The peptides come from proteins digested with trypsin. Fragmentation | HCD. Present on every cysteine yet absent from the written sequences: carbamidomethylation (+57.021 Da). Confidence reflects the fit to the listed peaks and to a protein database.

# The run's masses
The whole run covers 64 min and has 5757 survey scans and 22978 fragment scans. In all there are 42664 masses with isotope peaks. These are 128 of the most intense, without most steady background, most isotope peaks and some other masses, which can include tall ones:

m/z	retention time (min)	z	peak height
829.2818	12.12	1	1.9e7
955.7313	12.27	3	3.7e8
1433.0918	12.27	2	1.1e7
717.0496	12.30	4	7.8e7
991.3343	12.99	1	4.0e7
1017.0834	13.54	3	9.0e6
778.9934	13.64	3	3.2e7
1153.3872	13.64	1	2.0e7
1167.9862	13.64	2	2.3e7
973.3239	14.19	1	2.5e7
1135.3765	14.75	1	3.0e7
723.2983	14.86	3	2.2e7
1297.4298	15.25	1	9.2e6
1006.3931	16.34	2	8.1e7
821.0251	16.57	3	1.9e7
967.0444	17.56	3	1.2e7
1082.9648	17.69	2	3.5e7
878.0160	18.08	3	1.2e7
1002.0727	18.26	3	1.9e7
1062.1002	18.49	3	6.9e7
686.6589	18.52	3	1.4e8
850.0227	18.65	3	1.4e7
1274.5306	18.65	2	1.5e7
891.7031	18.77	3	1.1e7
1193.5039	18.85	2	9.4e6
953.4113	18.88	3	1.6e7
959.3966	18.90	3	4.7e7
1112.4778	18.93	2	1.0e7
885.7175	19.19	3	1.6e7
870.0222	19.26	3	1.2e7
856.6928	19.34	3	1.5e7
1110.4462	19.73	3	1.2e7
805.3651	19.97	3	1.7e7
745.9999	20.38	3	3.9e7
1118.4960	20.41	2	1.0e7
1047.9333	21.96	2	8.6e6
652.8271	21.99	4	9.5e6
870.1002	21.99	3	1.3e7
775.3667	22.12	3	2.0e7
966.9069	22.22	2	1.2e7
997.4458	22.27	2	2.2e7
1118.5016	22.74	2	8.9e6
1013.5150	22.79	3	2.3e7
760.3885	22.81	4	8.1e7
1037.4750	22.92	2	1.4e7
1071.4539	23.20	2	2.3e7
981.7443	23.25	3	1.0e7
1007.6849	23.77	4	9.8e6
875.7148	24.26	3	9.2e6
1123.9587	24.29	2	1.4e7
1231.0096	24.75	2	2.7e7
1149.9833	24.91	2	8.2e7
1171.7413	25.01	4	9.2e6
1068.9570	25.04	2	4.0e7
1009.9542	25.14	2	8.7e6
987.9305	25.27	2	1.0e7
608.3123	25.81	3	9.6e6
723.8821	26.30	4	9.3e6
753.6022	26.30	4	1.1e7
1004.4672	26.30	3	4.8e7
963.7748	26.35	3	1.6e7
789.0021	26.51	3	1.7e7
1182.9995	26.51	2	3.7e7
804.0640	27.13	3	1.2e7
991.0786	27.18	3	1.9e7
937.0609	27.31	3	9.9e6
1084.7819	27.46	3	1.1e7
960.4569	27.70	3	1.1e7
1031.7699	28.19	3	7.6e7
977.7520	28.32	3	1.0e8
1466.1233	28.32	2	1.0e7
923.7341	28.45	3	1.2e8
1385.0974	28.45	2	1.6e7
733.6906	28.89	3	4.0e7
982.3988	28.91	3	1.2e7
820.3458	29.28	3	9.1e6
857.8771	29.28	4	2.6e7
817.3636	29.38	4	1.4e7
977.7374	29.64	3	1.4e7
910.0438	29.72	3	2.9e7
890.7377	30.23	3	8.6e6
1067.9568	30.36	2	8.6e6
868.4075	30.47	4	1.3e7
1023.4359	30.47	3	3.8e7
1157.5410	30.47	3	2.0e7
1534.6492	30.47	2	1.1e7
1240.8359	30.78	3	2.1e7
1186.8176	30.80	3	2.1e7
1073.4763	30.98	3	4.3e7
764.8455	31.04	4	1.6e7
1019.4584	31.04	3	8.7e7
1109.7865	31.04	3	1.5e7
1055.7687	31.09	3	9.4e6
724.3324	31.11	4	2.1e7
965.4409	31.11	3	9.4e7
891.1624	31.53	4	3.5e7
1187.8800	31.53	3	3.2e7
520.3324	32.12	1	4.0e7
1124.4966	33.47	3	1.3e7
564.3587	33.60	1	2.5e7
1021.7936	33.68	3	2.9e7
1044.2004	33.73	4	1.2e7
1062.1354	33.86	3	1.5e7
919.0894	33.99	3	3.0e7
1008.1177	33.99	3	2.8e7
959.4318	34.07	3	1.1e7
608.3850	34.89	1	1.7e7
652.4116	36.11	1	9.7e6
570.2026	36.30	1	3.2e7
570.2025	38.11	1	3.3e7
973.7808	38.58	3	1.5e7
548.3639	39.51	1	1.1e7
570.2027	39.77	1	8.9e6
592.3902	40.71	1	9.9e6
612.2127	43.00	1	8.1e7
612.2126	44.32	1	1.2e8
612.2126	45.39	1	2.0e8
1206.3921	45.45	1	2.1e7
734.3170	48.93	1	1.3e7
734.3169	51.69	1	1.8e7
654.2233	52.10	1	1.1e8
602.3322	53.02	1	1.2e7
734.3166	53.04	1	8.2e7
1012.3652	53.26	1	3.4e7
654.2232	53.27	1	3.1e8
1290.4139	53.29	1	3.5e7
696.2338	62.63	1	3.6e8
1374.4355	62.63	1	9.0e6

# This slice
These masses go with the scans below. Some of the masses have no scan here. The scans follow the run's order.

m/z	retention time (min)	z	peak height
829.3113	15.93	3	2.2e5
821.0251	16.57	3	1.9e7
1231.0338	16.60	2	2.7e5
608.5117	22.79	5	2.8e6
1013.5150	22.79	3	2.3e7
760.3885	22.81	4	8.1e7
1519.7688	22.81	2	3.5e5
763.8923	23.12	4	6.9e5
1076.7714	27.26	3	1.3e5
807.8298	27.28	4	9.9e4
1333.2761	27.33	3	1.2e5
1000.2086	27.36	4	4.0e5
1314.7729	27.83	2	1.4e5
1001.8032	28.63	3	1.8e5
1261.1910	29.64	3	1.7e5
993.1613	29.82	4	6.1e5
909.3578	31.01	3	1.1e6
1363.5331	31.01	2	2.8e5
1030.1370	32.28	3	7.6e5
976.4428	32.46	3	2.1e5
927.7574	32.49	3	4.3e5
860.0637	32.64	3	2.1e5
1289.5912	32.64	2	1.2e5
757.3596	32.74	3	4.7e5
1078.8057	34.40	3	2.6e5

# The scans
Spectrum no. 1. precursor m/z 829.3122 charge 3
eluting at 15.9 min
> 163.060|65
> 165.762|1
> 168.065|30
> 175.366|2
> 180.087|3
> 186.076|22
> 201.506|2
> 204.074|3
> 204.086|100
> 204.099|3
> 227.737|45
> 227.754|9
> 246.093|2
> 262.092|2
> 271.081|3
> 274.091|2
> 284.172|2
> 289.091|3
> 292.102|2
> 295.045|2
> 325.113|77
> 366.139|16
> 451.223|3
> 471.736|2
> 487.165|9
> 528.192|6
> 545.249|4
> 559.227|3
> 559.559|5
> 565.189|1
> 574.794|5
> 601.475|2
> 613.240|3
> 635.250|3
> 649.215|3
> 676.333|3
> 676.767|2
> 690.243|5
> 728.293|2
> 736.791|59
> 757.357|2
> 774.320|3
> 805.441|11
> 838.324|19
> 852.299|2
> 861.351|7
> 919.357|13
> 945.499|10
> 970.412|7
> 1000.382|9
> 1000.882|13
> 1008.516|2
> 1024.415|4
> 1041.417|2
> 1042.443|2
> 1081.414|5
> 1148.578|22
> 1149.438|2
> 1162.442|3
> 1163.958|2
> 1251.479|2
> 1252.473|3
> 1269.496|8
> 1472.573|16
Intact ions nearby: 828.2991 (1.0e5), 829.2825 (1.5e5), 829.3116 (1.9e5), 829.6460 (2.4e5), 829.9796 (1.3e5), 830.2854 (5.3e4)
Identified fragments: y2 284.172; y4 545.249; y7 774.320; y8 861.351; y9 1024.415; b2 246.093; oxonium HexNAc-2H2O 168.065; oxonium HexNAc-H2O 186.076; oxonium HexNAc 204.086; oxonium HexHexNAc 366.139; oxonium Hex2HexNAc 528.192; Y2^3 559.227; Y3^3 613.240; Y0^2 635.250; Y1^2 736.791; Y2^2 838.324; Y3^2 919.357; Y4^2 1000.382; Y5^2 1081.414; Y0 1269.496; Y1 1472.573; Y2^3 M+1 559.559; Y4^2 M+1 1000.882
Potential peptides:
1) MNYSGGDTCHK plus an N-glycan near 1216 Da; its composition is open (90%)

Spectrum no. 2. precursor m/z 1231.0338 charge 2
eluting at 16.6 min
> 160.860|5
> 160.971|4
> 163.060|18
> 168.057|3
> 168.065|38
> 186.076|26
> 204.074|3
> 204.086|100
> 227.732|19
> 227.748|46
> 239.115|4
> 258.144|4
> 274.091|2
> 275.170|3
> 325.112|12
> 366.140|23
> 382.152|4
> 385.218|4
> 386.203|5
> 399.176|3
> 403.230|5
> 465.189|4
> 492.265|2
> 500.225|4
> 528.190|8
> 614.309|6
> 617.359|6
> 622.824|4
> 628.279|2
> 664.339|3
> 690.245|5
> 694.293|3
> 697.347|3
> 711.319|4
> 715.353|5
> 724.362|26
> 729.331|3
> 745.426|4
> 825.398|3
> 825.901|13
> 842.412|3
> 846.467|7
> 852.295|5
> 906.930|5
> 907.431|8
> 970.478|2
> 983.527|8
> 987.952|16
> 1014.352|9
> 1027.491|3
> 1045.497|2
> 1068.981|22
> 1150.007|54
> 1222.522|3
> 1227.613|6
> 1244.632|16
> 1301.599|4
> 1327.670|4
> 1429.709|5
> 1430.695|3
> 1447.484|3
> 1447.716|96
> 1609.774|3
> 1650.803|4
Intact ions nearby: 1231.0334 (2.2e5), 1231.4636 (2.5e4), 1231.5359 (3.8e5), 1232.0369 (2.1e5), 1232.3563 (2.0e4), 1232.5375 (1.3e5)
Identified fragments: y2 275.170; y3 403.230; y5 617.359; y6 745.426; y7 846.467; y8 983.527; y8^2 492.265; b3 399.176; b4 500.225; b5 628.279; b6 729.331; b7 842.412; b8 970.478; y2-NH3 258.144; y3-H2O 385.218; y3-NH3 386.203; b3-NH3 382.152; b6-H2O 711.319; b7-NH3 825.398; oxonium HexNAc-2H2O 168.065; oxonium HexNAc-H2O 186.076; oxonium HexNAc 204.086; oxonium HexHexNAc 366.140; oxonium Hex2HexNAc 528.190; Y0^2 622.824; Y1^2 724.362; Y2^2 825.901; Y3^2 906.930; Y4^2 987.952; Y5^2 1068.981; Y0 1244.632; Y1 1447.716; Y2 1650.803; int(HT) 239.115; Y3^2 M+1 907.431
Potential peptides:
1) FN[Glycan:HexNAc2Hex5]HTQTIQQK (90%)

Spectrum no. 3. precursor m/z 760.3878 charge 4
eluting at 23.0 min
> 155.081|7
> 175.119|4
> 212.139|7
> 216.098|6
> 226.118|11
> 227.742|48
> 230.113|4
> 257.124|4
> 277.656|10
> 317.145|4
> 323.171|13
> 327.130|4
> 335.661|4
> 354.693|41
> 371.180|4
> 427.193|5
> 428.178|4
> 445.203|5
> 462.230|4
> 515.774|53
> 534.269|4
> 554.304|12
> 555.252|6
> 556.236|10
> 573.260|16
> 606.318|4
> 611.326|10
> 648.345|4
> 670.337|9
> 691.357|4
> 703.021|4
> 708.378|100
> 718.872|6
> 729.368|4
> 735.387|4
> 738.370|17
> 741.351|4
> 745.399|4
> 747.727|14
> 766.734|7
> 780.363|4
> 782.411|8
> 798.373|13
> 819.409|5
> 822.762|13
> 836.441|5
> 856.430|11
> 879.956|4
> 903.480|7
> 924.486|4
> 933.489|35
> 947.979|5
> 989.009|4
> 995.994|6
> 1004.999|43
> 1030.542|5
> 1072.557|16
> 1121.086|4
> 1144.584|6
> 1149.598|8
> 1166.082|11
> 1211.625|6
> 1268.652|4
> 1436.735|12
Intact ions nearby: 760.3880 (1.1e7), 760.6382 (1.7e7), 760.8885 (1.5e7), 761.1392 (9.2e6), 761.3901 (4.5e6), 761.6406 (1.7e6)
Identified fragments: y1 175.119; y5 554.304; y5^2 277.656; y6 611.326; y7 708.378; y7^2 354.693; y8 836.441; y9 933.489; y10 1030.542; y10^2 515.774; y12 1144.584; y16^2 782.411; y18^2 924.486; y21^2 1072.557; y22^2 1121.086; y22^3 747.727; y23^2 1149.598; y23^3 766.734; y25^3 822.762; b2 230.113; b3 317.145; b4 445.203; b5 573.260; b7 741.351; b8 798.373; b14^2 738.370; b18^2 947.979; b20^2 1004.999; b23^2 1166.082; y7-NH3 691.357; y8-NH3 819.409; b4-H2O 427.193; b4-NH3 428.178; b5-H2O 555.252; b5-NH3 556.236; b8-H2O 780.363; b14-H2O^2 729.368; b20-H2O^2 995.994; int(GP) 155.081; int(SQ) 216.098; int(QP) 226.118; int(QQ) 257.124; int(PPQ) 323.171; int(PPPQGG) 534.269
Potential peptides:
1) QTSQQPAGPPAQQRPPPQGGPPQPGPGPQR (99%)

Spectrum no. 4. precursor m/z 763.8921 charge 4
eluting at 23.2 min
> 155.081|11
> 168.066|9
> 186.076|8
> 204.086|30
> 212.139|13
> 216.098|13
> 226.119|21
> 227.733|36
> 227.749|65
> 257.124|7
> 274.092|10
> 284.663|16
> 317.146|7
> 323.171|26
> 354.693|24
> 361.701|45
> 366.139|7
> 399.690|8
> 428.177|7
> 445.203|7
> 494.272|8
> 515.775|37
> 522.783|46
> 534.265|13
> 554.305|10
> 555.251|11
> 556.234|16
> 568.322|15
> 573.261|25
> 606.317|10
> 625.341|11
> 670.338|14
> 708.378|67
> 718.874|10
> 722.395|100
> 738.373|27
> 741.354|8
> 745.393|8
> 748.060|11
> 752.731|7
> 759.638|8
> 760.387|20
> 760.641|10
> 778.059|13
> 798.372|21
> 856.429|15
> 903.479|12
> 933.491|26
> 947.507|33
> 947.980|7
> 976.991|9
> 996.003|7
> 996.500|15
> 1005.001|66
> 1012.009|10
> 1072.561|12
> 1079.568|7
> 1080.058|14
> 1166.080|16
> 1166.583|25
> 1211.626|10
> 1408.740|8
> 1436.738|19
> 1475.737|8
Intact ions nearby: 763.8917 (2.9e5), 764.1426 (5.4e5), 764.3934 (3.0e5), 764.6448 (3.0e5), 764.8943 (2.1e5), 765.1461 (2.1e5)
Identified fragments: y5 568.322; y5^2 284.663; y6 625.341; y7 722.395; y7^2 361.701; y9 947.507; y10^2 522.783; y21^2 1079.568; b3 317.146; b4 445.203; b5 573.261; b7 741.354; b8 798.372; b14 1475.737; b14^2 738.373; b18^2 947.980; b20^2 1005.001; b23^2 1166.080; b4-NH3 428.177; b5-H2O 555.251; b5-NH3 556.234; b20-H2O^2 996.003; parent-NH3^4 759.638; int(GP) 155.081; int(SQ) 216.098; int(QP) 226.119; int(QQ) 257.124; int(PPQ) 323.171; int(PPPQGG) 534.265; b20-H2O^2 M+1 996.500; b23^2 M+1 1166.583
Potential peptides:
1) QTSQQPAGPPAQQRPPPQGGPPQPGPGPQR[Methyl] (35%)

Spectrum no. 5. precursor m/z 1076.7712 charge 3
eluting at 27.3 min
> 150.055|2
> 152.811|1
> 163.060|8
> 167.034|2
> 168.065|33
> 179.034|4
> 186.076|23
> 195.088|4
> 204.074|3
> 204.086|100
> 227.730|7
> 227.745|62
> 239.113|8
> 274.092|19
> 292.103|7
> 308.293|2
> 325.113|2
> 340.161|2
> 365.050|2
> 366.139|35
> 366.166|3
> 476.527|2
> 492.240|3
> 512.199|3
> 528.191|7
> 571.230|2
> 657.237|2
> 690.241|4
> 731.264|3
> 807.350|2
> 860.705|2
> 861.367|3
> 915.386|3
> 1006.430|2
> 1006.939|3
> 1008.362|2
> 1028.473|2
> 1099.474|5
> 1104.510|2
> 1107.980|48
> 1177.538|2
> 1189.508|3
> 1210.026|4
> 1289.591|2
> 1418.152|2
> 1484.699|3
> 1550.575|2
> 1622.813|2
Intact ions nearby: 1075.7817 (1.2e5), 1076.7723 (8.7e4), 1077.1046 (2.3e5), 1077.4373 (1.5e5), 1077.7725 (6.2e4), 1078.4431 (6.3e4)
Identified fragments: b2 239.113; b3 340.161; b5 571.230; b6 731.264; oxonium HexNAc-2H2O 168.065; oxonium HexNAc-H2O 186.076; oxonium HexNAc 204.086; oxonium HexHexNAc 366.139; oxonium Hex2HexNAc 528.191; Y3^3 860.705; Y0^2 1006.430; Y1^2 1107.980; Y0^2 M+1 1006.939
Potential peptides:
1) THTCACPTNFYLAADNR plus an N-glycan near 1216 Da; its composition is open (90%)

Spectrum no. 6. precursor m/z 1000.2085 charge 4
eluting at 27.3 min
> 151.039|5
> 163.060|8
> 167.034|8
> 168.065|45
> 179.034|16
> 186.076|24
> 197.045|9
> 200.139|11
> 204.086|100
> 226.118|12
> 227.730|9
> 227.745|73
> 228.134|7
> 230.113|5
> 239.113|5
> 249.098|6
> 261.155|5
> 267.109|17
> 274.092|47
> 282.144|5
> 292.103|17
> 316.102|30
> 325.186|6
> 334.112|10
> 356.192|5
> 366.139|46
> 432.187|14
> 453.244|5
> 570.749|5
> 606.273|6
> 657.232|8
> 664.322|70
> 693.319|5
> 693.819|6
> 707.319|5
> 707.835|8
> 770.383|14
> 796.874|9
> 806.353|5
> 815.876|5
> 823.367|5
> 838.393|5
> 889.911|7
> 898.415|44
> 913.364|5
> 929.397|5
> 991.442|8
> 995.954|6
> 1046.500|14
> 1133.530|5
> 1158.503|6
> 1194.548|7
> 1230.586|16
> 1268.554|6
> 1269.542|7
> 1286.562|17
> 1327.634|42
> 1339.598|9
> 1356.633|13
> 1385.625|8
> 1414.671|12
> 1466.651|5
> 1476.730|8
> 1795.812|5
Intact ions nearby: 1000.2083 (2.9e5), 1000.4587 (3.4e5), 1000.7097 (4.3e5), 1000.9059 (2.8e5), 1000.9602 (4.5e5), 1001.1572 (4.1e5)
Identified fragments: y2 261.155; y5 606.273; y6 707.319; y9 1046.500; y10 1133.530; y11 1230.586; y12 1327.634; y12^2 664.322; y13 1414.671; y13^2 707.835; y22^2 1194.548; y25^2 1356.633; b2 228.134; b3 356.192; b8 929.397; b11 1158.503; b12 1286.562; b12-H2O 1268.554; b12-NH3 1269.542; a2 200.139; parent-NH3^4 995.954; int(AGT) 230.113; int(SPP) 282.144; int(PQV) 325.186; int(QPQV) 453.244
Potential peptides:
1) NIQQDNSEAGTQPQVQTDGQQTSQSPPSPELTSEENK (90%)

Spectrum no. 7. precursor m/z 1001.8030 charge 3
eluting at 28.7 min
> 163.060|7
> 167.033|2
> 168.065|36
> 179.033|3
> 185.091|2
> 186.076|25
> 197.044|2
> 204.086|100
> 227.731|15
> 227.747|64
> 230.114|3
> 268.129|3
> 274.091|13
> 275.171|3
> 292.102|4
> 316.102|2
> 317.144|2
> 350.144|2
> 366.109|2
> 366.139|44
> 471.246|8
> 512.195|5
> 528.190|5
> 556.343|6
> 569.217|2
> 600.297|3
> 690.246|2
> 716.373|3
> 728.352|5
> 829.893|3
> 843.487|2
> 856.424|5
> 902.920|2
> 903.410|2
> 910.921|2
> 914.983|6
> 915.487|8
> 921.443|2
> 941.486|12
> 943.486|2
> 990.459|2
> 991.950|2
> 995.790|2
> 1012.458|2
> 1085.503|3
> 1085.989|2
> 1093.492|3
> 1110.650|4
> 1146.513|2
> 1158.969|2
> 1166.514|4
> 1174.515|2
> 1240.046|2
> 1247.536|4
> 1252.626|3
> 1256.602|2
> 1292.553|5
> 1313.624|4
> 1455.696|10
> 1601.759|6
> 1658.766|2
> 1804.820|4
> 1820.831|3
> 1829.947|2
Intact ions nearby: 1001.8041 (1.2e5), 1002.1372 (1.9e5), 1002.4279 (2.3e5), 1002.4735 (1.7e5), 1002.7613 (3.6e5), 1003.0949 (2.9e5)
Identified fragments: y3 275.171; y6 556.343; y7 716.373; y10 941.486; y10^2 471.246; y15 1256.602; y16 1313.624; y20^2 856.424; b2 230.114; b3 317.144; b6 600.297; b14 1292.553; b20 1804.820; parent-H2O^3 995.790
Potential peptides:
1) TQSPSVSSSSSGAEPSTLGGGGGSPGACPALGAK (90%)

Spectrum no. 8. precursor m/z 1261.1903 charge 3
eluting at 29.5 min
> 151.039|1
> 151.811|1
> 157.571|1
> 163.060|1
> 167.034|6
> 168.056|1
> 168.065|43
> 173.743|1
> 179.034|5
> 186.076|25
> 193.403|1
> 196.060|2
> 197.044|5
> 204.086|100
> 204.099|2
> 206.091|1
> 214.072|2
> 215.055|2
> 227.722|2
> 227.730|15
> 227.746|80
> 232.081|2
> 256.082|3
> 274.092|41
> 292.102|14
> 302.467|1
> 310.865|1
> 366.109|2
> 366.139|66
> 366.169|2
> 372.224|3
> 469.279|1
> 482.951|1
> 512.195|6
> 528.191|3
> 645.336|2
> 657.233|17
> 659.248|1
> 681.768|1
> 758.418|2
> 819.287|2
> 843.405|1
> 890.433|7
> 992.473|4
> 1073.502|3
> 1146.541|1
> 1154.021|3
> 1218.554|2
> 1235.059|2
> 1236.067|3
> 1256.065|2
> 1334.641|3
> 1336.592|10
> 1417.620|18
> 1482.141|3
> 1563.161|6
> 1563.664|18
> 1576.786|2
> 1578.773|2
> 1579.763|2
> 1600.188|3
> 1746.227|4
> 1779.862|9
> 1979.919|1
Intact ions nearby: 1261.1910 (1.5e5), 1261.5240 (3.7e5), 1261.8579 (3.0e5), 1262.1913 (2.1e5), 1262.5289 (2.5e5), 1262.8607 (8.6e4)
Identified fragments: y4 372.224; y6 645.336; y7 758.418; y12 1334.641; oxonium HexNAc-2H2O 168.065; oxonium HexNAc-H2O 186.076; oxonium HexNAc 204.086; oxonium NeuAc-H2O 274.092; oxonium NeuAc 292.102; oxonium HexHexNAc 366.139; oxonium Hex2HexNAc 528.191; oxonium HexHexNAcNeuAc 657.233; Y1^2 890.433; Y4^2 1154.021; Y5^2 1235.059; Y0 1576.786; Y1 1779.862
Potential peptides:
1) KNSTLCDLCIGPAK with an N-glycan of about 2205 Da, composition not settled (90%)

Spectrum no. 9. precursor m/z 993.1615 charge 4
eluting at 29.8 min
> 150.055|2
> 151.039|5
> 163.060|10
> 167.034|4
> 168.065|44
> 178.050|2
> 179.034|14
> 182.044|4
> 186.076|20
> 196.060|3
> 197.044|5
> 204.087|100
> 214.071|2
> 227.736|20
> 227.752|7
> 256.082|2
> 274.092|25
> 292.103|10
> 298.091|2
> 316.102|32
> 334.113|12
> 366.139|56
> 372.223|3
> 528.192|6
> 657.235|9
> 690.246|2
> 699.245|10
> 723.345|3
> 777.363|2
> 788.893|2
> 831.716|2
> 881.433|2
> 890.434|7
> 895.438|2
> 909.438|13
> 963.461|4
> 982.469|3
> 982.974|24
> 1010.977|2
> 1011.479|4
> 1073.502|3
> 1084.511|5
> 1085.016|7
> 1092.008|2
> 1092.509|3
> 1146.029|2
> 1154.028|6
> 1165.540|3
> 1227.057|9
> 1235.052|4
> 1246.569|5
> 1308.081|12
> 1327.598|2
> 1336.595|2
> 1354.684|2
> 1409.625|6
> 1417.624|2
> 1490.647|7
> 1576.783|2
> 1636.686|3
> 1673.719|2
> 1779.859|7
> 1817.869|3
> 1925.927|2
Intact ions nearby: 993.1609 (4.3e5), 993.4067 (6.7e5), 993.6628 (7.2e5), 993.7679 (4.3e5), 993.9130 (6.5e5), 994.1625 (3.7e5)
Identified fragments: nothing assigned
Potential peptides: no peptide assigned

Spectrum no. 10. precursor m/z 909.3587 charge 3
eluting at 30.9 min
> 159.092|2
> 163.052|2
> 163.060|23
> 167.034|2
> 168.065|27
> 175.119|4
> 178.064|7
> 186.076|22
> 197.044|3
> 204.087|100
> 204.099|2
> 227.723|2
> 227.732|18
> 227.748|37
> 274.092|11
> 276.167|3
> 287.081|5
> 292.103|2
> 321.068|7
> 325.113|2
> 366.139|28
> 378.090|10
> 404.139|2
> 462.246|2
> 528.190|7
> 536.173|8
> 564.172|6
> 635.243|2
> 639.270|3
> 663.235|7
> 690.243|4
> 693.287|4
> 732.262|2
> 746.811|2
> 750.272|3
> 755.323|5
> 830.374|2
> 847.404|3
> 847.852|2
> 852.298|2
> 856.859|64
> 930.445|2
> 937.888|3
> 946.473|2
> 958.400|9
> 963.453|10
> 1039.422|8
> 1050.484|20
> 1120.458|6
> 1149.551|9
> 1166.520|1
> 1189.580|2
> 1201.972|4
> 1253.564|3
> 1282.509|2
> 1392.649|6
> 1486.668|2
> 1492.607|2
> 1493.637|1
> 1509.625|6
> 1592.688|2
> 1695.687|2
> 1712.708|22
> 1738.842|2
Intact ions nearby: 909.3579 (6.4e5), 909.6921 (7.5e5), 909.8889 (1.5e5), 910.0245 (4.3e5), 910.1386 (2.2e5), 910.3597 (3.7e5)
Identified fragments: y1 175.119; y2 276.167; y3 462.246; y7 847.404; y8 946.473; y10 1189.580; b2 321.068; b3 378.090; b4 564.172; b5 663.235; b6 750.272; y7-NH3 830.374; b6-H2O 732.262; a4 536.173; a5 635.243; oxonium HexNAc-2H2O 168.065; oxonium HexNAc-H2O 186.076; oxonium HexNAc 204.087; oxonium HexHexNAc 366.139; oxonium Hex2HexNAc 528.190; Y2^3 639.270; Y3^3 693.287; Y0^2 755.323; Y1^2 856.859; Y2^2 958.400; Y3^2 1039.422; Y4^2 1120.458; Y0 1509.625; Y1 1712.708; int(CGW) 404.139; W immonium 159.092
Potential peptides:
1) CCGWVSPSNWTR plus an N-glycan near 1216 Da; its composition is open (90%)

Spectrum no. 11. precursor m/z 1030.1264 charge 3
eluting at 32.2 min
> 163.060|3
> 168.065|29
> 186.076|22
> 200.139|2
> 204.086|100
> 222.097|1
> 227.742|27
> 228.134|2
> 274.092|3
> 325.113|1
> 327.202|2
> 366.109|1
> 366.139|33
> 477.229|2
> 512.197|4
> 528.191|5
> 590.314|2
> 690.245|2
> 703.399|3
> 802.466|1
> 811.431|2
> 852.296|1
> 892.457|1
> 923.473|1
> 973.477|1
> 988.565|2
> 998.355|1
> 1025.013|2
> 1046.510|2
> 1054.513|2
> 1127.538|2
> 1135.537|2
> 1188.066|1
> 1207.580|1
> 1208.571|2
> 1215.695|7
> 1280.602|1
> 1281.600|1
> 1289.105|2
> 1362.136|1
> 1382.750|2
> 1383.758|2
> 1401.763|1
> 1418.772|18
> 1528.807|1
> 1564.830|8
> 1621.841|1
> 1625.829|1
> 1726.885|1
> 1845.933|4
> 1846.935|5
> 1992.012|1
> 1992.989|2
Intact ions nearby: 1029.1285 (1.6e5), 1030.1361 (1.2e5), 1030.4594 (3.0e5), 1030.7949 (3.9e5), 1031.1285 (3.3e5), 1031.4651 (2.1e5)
Identified fragments: y5 477.229; y6 590.314; y7 703.399; y8 802.466; y10 988.565; b2 228.134; a2 200.139; oxonium HexNAc-2H2O 168.065; oxonium HexNAc-H2O 186.076; oxonium HexNAc 204.086; oxonium NeuAc-H2O 274.092; oxonium HexHexNAc 366.139; oxonium Hex2HexNAc 528.191; Y2^2 811.431; Y3^2 892.457; Y4^2 973.477; Y5^2 1054.513; Y0 1215.695; Y1 1418.772; Y2 1621.841
Potential peptides:
1) NLSVVILGASDK plus an N-glycan near 1873 Da; its composition is open (90%)

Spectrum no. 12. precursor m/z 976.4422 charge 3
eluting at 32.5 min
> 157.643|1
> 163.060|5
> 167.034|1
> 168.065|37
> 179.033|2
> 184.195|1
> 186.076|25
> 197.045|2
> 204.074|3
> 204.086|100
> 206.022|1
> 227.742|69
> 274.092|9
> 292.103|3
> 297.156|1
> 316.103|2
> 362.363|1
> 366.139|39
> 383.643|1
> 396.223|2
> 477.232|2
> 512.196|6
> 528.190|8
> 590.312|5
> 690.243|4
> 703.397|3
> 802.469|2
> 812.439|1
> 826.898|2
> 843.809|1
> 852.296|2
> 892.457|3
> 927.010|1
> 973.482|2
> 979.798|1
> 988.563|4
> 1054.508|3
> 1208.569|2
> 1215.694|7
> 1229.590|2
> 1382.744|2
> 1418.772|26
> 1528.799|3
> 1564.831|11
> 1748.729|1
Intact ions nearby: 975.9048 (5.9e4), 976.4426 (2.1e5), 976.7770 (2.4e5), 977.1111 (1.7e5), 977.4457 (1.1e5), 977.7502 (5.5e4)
Identified fragments: y5 477.232; y6 590.312; y7 703.397; y8 802.469; y10 988.563; b3-H2O 297.156; b4-H2O 396.223; oxonium HexNAc-2H2O 168.065; oxonium HexNAc-H2O 186.076; oxonium HexNAc 204.086; oxonium HexHexNAc 366.139; oxonium HexHexNAcFuc 512.196; oxonium Hex2HexNAc 528.190; Y3^2 892.457; Y4^2 973.482; Y5^2 1054.508; Y0 1215.694; Y1 1418.772; Y1+Fuc 1564.831
Potential peptides:
1) NLSVVILGASDK plus an N-glycan near 1712 Da; its composition is open (90%)

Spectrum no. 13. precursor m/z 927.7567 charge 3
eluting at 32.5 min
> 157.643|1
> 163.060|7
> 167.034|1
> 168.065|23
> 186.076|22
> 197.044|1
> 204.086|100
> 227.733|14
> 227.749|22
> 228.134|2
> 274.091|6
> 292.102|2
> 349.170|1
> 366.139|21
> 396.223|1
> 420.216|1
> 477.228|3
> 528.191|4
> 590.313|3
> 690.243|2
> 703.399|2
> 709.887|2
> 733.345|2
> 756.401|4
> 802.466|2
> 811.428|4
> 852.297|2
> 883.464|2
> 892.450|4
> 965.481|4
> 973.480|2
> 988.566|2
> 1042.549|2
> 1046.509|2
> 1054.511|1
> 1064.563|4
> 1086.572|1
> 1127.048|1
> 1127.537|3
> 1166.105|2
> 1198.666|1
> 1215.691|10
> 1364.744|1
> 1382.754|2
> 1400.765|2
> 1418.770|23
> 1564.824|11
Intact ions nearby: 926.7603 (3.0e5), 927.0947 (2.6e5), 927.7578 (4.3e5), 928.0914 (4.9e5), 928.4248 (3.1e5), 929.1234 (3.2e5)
Identified fragments: y3 349.170; y5 477.228; y6 590.313; y7 703.399; y8 802.466; y10 988.566; b2 228.134; b4-H2O 396.223; oxonium HexNAc-2H2O 168.065; oxonium HexNAc-H2O 186.076; oxonium HexNAc 204.086; oxonium HexHexNAc 366.139; oxonium Hex2HexNAc 528.191; Y1^2 709.887; Y2^2 811.428; Y3^2 892.450; Y4^2 973.480; Y5^2 1054.511; Y0 1215.691; Y1 1418.770; Y1+Fuc 1564.824
Potential peptides:
1) NLSVVILGASDK plus an N-glycan near 1566 Da; its composition is open (90%)

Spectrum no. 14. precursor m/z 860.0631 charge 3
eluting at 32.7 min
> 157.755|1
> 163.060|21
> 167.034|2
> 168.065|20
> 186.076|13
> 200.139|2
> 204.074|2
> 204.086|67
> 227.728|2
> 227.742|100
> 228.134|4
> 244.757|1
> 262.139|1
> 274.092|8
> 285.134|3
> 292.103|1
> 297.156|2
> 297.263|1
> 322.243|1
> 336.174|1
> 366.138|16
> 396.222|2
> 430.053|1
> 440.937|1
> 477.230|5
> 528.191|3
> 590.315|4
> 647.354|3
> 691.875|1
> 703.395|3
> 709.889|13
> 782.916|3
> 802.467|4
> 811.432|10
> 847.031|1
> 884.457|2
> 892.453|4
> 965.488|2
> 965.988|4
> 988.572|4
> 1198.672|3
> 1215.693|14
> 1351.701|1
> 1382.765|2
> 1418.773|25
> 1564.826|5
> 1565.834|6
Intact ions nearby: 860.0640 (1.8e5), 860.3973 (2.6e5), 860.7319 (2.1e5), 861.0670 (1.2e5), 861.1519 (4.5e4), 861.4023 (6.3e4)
Identified fragments: y2 262.139; y5 477.230; y6 590.315; y7 703.395; y8 802.467; y10 988.572; b2 228.134; b3-H2O 297.156; b4-H2O 396.222; a2 200.139; oxonium HexNAc-2H2O 168.065; oxonium HexNAc-H2O 186.076; oxonium HexNAc 204.086; oxonium HexHexNAc 366.138; oxonium Hex2HexNAc 528.191; Y1^2 709.889; Y1+Fuc^2 782.916; Y2^2 811.432; Y2+Fuc^2 884.457; Y3^2 892.453; Y0 1215.693; Y1 1418.773; Y1+Fuc 1564.826; Y1+Fuc M+1 1565.834
Potential peptides:
1) NLSVVILGASDK with an N-glycan of about 1362 Da, composition not settled (90%)

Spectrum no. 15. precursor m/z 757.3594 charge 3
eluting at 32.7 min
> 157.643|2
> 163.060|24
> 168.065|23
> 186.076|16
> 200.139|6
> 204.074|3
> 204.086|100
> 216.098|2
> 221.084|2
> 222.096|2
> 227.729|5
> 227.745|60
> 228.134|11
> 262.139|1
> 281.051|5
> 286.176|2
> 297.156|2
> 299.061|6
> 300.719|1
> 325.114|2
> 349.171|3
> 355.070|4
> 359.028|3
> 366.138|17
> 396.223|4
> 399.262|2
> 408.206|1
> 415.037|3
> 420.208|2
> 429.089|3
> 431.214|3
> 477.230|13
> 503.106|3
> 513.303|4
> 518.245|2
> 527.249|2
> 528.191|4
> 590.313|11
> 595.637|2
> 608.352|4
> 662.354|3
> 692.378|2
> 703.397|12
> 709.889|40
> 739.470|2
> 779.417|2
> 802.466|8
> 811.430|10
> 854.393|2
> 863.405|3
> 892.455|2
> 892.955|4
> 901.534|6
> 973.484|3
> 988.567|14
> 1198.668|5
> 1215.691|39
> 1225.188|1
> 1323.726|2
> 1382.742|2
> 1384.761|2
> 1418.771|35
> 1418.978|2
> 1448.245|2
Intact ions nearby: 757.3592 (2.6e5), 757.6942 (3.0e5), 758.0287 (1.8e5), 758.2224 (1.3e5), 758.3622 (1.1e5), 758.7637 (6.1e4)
Identified fragments: y2 262.139; y3 349.171; y4 420.208; y5 477.230; y6 590.313; y7 703.397; y8 802.466; y9 901.534; y10 988.567; b2 228.134; b5 513.303; b7 739.470; b3-H2O 297.156; b4-H2O 396.223; a2 200.139; oxonium HexNAc-2H2O 168.065; oxonium HexNAc-H2O 186.076; oxonium HexNAc 204.086; oxonium HexHexNAc 366.138; oxonium Hex2HexNAc 528.191; Y0^2 608.352; Y1^2 709.889; Y2^2 811.430; Y3^2 892.455; Y4^2 973.484; Y0 1215.691; Y1 1418.771; int(GAS) 216.098; int(SVV) 286.176; int(LSVV) 399.262
Potential peptides:
1) N[Glycan:HexNAc2Hex4]LSVVILGASDK (90%)

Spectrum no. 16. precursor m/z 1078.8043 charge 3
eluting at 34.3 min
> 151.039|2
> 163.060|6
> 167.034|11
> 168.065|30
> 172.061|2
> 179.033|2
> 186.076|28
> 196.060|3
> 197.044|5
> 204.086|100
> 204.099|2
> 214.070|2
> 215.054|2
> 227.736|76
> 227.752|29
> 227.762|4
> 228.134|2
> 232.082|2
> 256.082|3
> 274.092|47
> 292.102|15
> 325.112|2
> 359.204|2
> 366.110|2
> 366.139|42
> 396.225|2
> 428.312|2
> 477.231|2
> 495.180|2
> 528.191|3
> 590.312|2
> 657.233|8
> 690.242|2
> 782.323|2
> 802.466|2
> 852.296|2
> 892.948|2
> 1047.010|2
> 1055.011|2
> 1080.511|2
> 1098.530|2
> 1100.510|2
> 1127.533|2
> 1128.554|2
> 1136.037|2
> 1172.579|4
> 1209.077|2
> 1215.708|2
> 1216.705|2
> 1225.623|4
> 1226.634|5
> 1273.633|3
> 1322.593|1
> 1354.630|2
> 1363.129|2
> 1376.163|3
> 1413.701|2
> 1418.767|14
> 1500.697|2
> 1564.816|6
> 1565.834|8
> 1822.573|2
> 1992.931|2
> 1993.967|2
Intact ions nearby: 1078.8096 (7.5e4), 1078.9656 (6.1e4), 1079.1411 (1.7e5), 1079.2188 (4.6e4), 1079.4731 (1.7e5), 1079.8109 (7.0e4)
Identified fragments: y5 477.231; y6 590.312; y8 802.466; b2 228.134; b4-H2O 396.225; oxonium HexNAc-2H2O 168.065; oxonium HexNAc-H2O 186.076; oxonium HexNAc 204.086; oxonium NeuAc-H2O 274.092; oxonium NeuAc 292.102; oxonium HexHexNAc 366.139; oxonium Hex2HexNAc 528.191; oxonium HexHexNAcNeuAc 657.233; Y0 1215.708; Y1 1418.767; Y1+Fuc 1564.816; Y0 M+1 1216.705
Potential peptides:
1) N[Glycan:HexNAc3Hex6Fuc1NeuAc1]LSVVILGASDK (90%)

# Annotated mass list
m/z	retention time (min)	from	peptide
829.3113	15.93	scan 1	MNYSGGDTCHK with an N-glycan of about 1216 Da, composition not settled
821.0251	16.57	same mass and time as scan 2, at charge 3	FN[Glycan:HexNAc2Hex5]HTQTIQQK
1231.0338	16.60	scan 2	FN[Glycan:HexNAc2Hex5]HTQTIQQK
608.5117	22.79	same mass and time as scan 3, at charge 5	QTSQQPAGPPAQQRPPPQGGPPQPGPGPQR
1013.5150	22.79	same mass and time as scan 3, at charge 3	QTSQQPAGPPAQQRPPPQGGPPQPGPGPQR
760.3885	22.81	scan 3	QTSQQPAGPPAQQRPPPQGGPPQPGPGPQR
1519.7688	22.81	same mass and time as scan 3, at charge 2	QTSQQPAGPPAQQRPPPQGGPPQPGPGPQR
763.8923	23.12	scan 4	QTSQQPAGPPAQQRPPPQGGPPQPGPGPQR[Methyl] (only a guess)
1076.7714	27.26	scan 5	THTCACPTNFYLAADNR plus an N-glycan near 1216 Da; its composition is open
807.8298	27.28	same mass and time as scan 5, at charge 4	THTCACPTNFYLAADNR carrying about 1216 Da of N-glycan of unsettled composition
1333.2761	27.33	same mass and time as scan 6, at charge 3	NIQQDNSEAGTQPQVQTDGQQTSQSPPSPELTSEENK
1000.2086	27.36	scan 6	NIQQDNSEAGTQPQVQTDGQQTSQSPPSPELTSEENK
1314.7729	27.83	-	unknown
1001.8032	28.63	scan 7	TQSPSVSSSSSGAEPSTLGGGGGSPGACPALGAK
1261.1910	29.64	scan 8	KNSTLCDLCIGPAK with an N-glycan of about 2205 Da, composition not settled
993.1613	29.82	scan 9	unknown
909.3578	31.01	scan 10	CCGWVSPSNWTR, glycosylated (about 1216 Da of glycan, composition uncertain)
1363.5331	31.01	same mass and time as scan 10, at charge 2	CCGWVSPSNWTR plus an N-glycan near 1216 Da; its composition is open
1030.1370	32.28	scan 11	NLSVVILGASDK carrying about 1873 Da of N-glycan of unsettled composition
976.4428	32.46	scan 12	NLSVVILGASDK with an N-glycan of about 1712 Da, composition not settled
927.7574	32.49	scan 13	NLSVVILGASDK with an N-glycan of about 1566 Da, composition not settled
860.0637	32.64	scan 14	NLSVVILGASDK plus an N-glycan near 1362 Da; its composition is open
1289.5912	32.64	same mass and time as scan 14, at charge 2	NLSVVILGASDK, glycosylated (about 1362 Da of glycan, composition uncertain)
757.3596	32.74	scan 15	N[Glycan:HexNAc2Hex4]LSVVILGASDK
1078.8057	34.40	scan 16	N[Glycan:HexNAc3Hex6Fuc1NeuAc1]LSVVILGASDK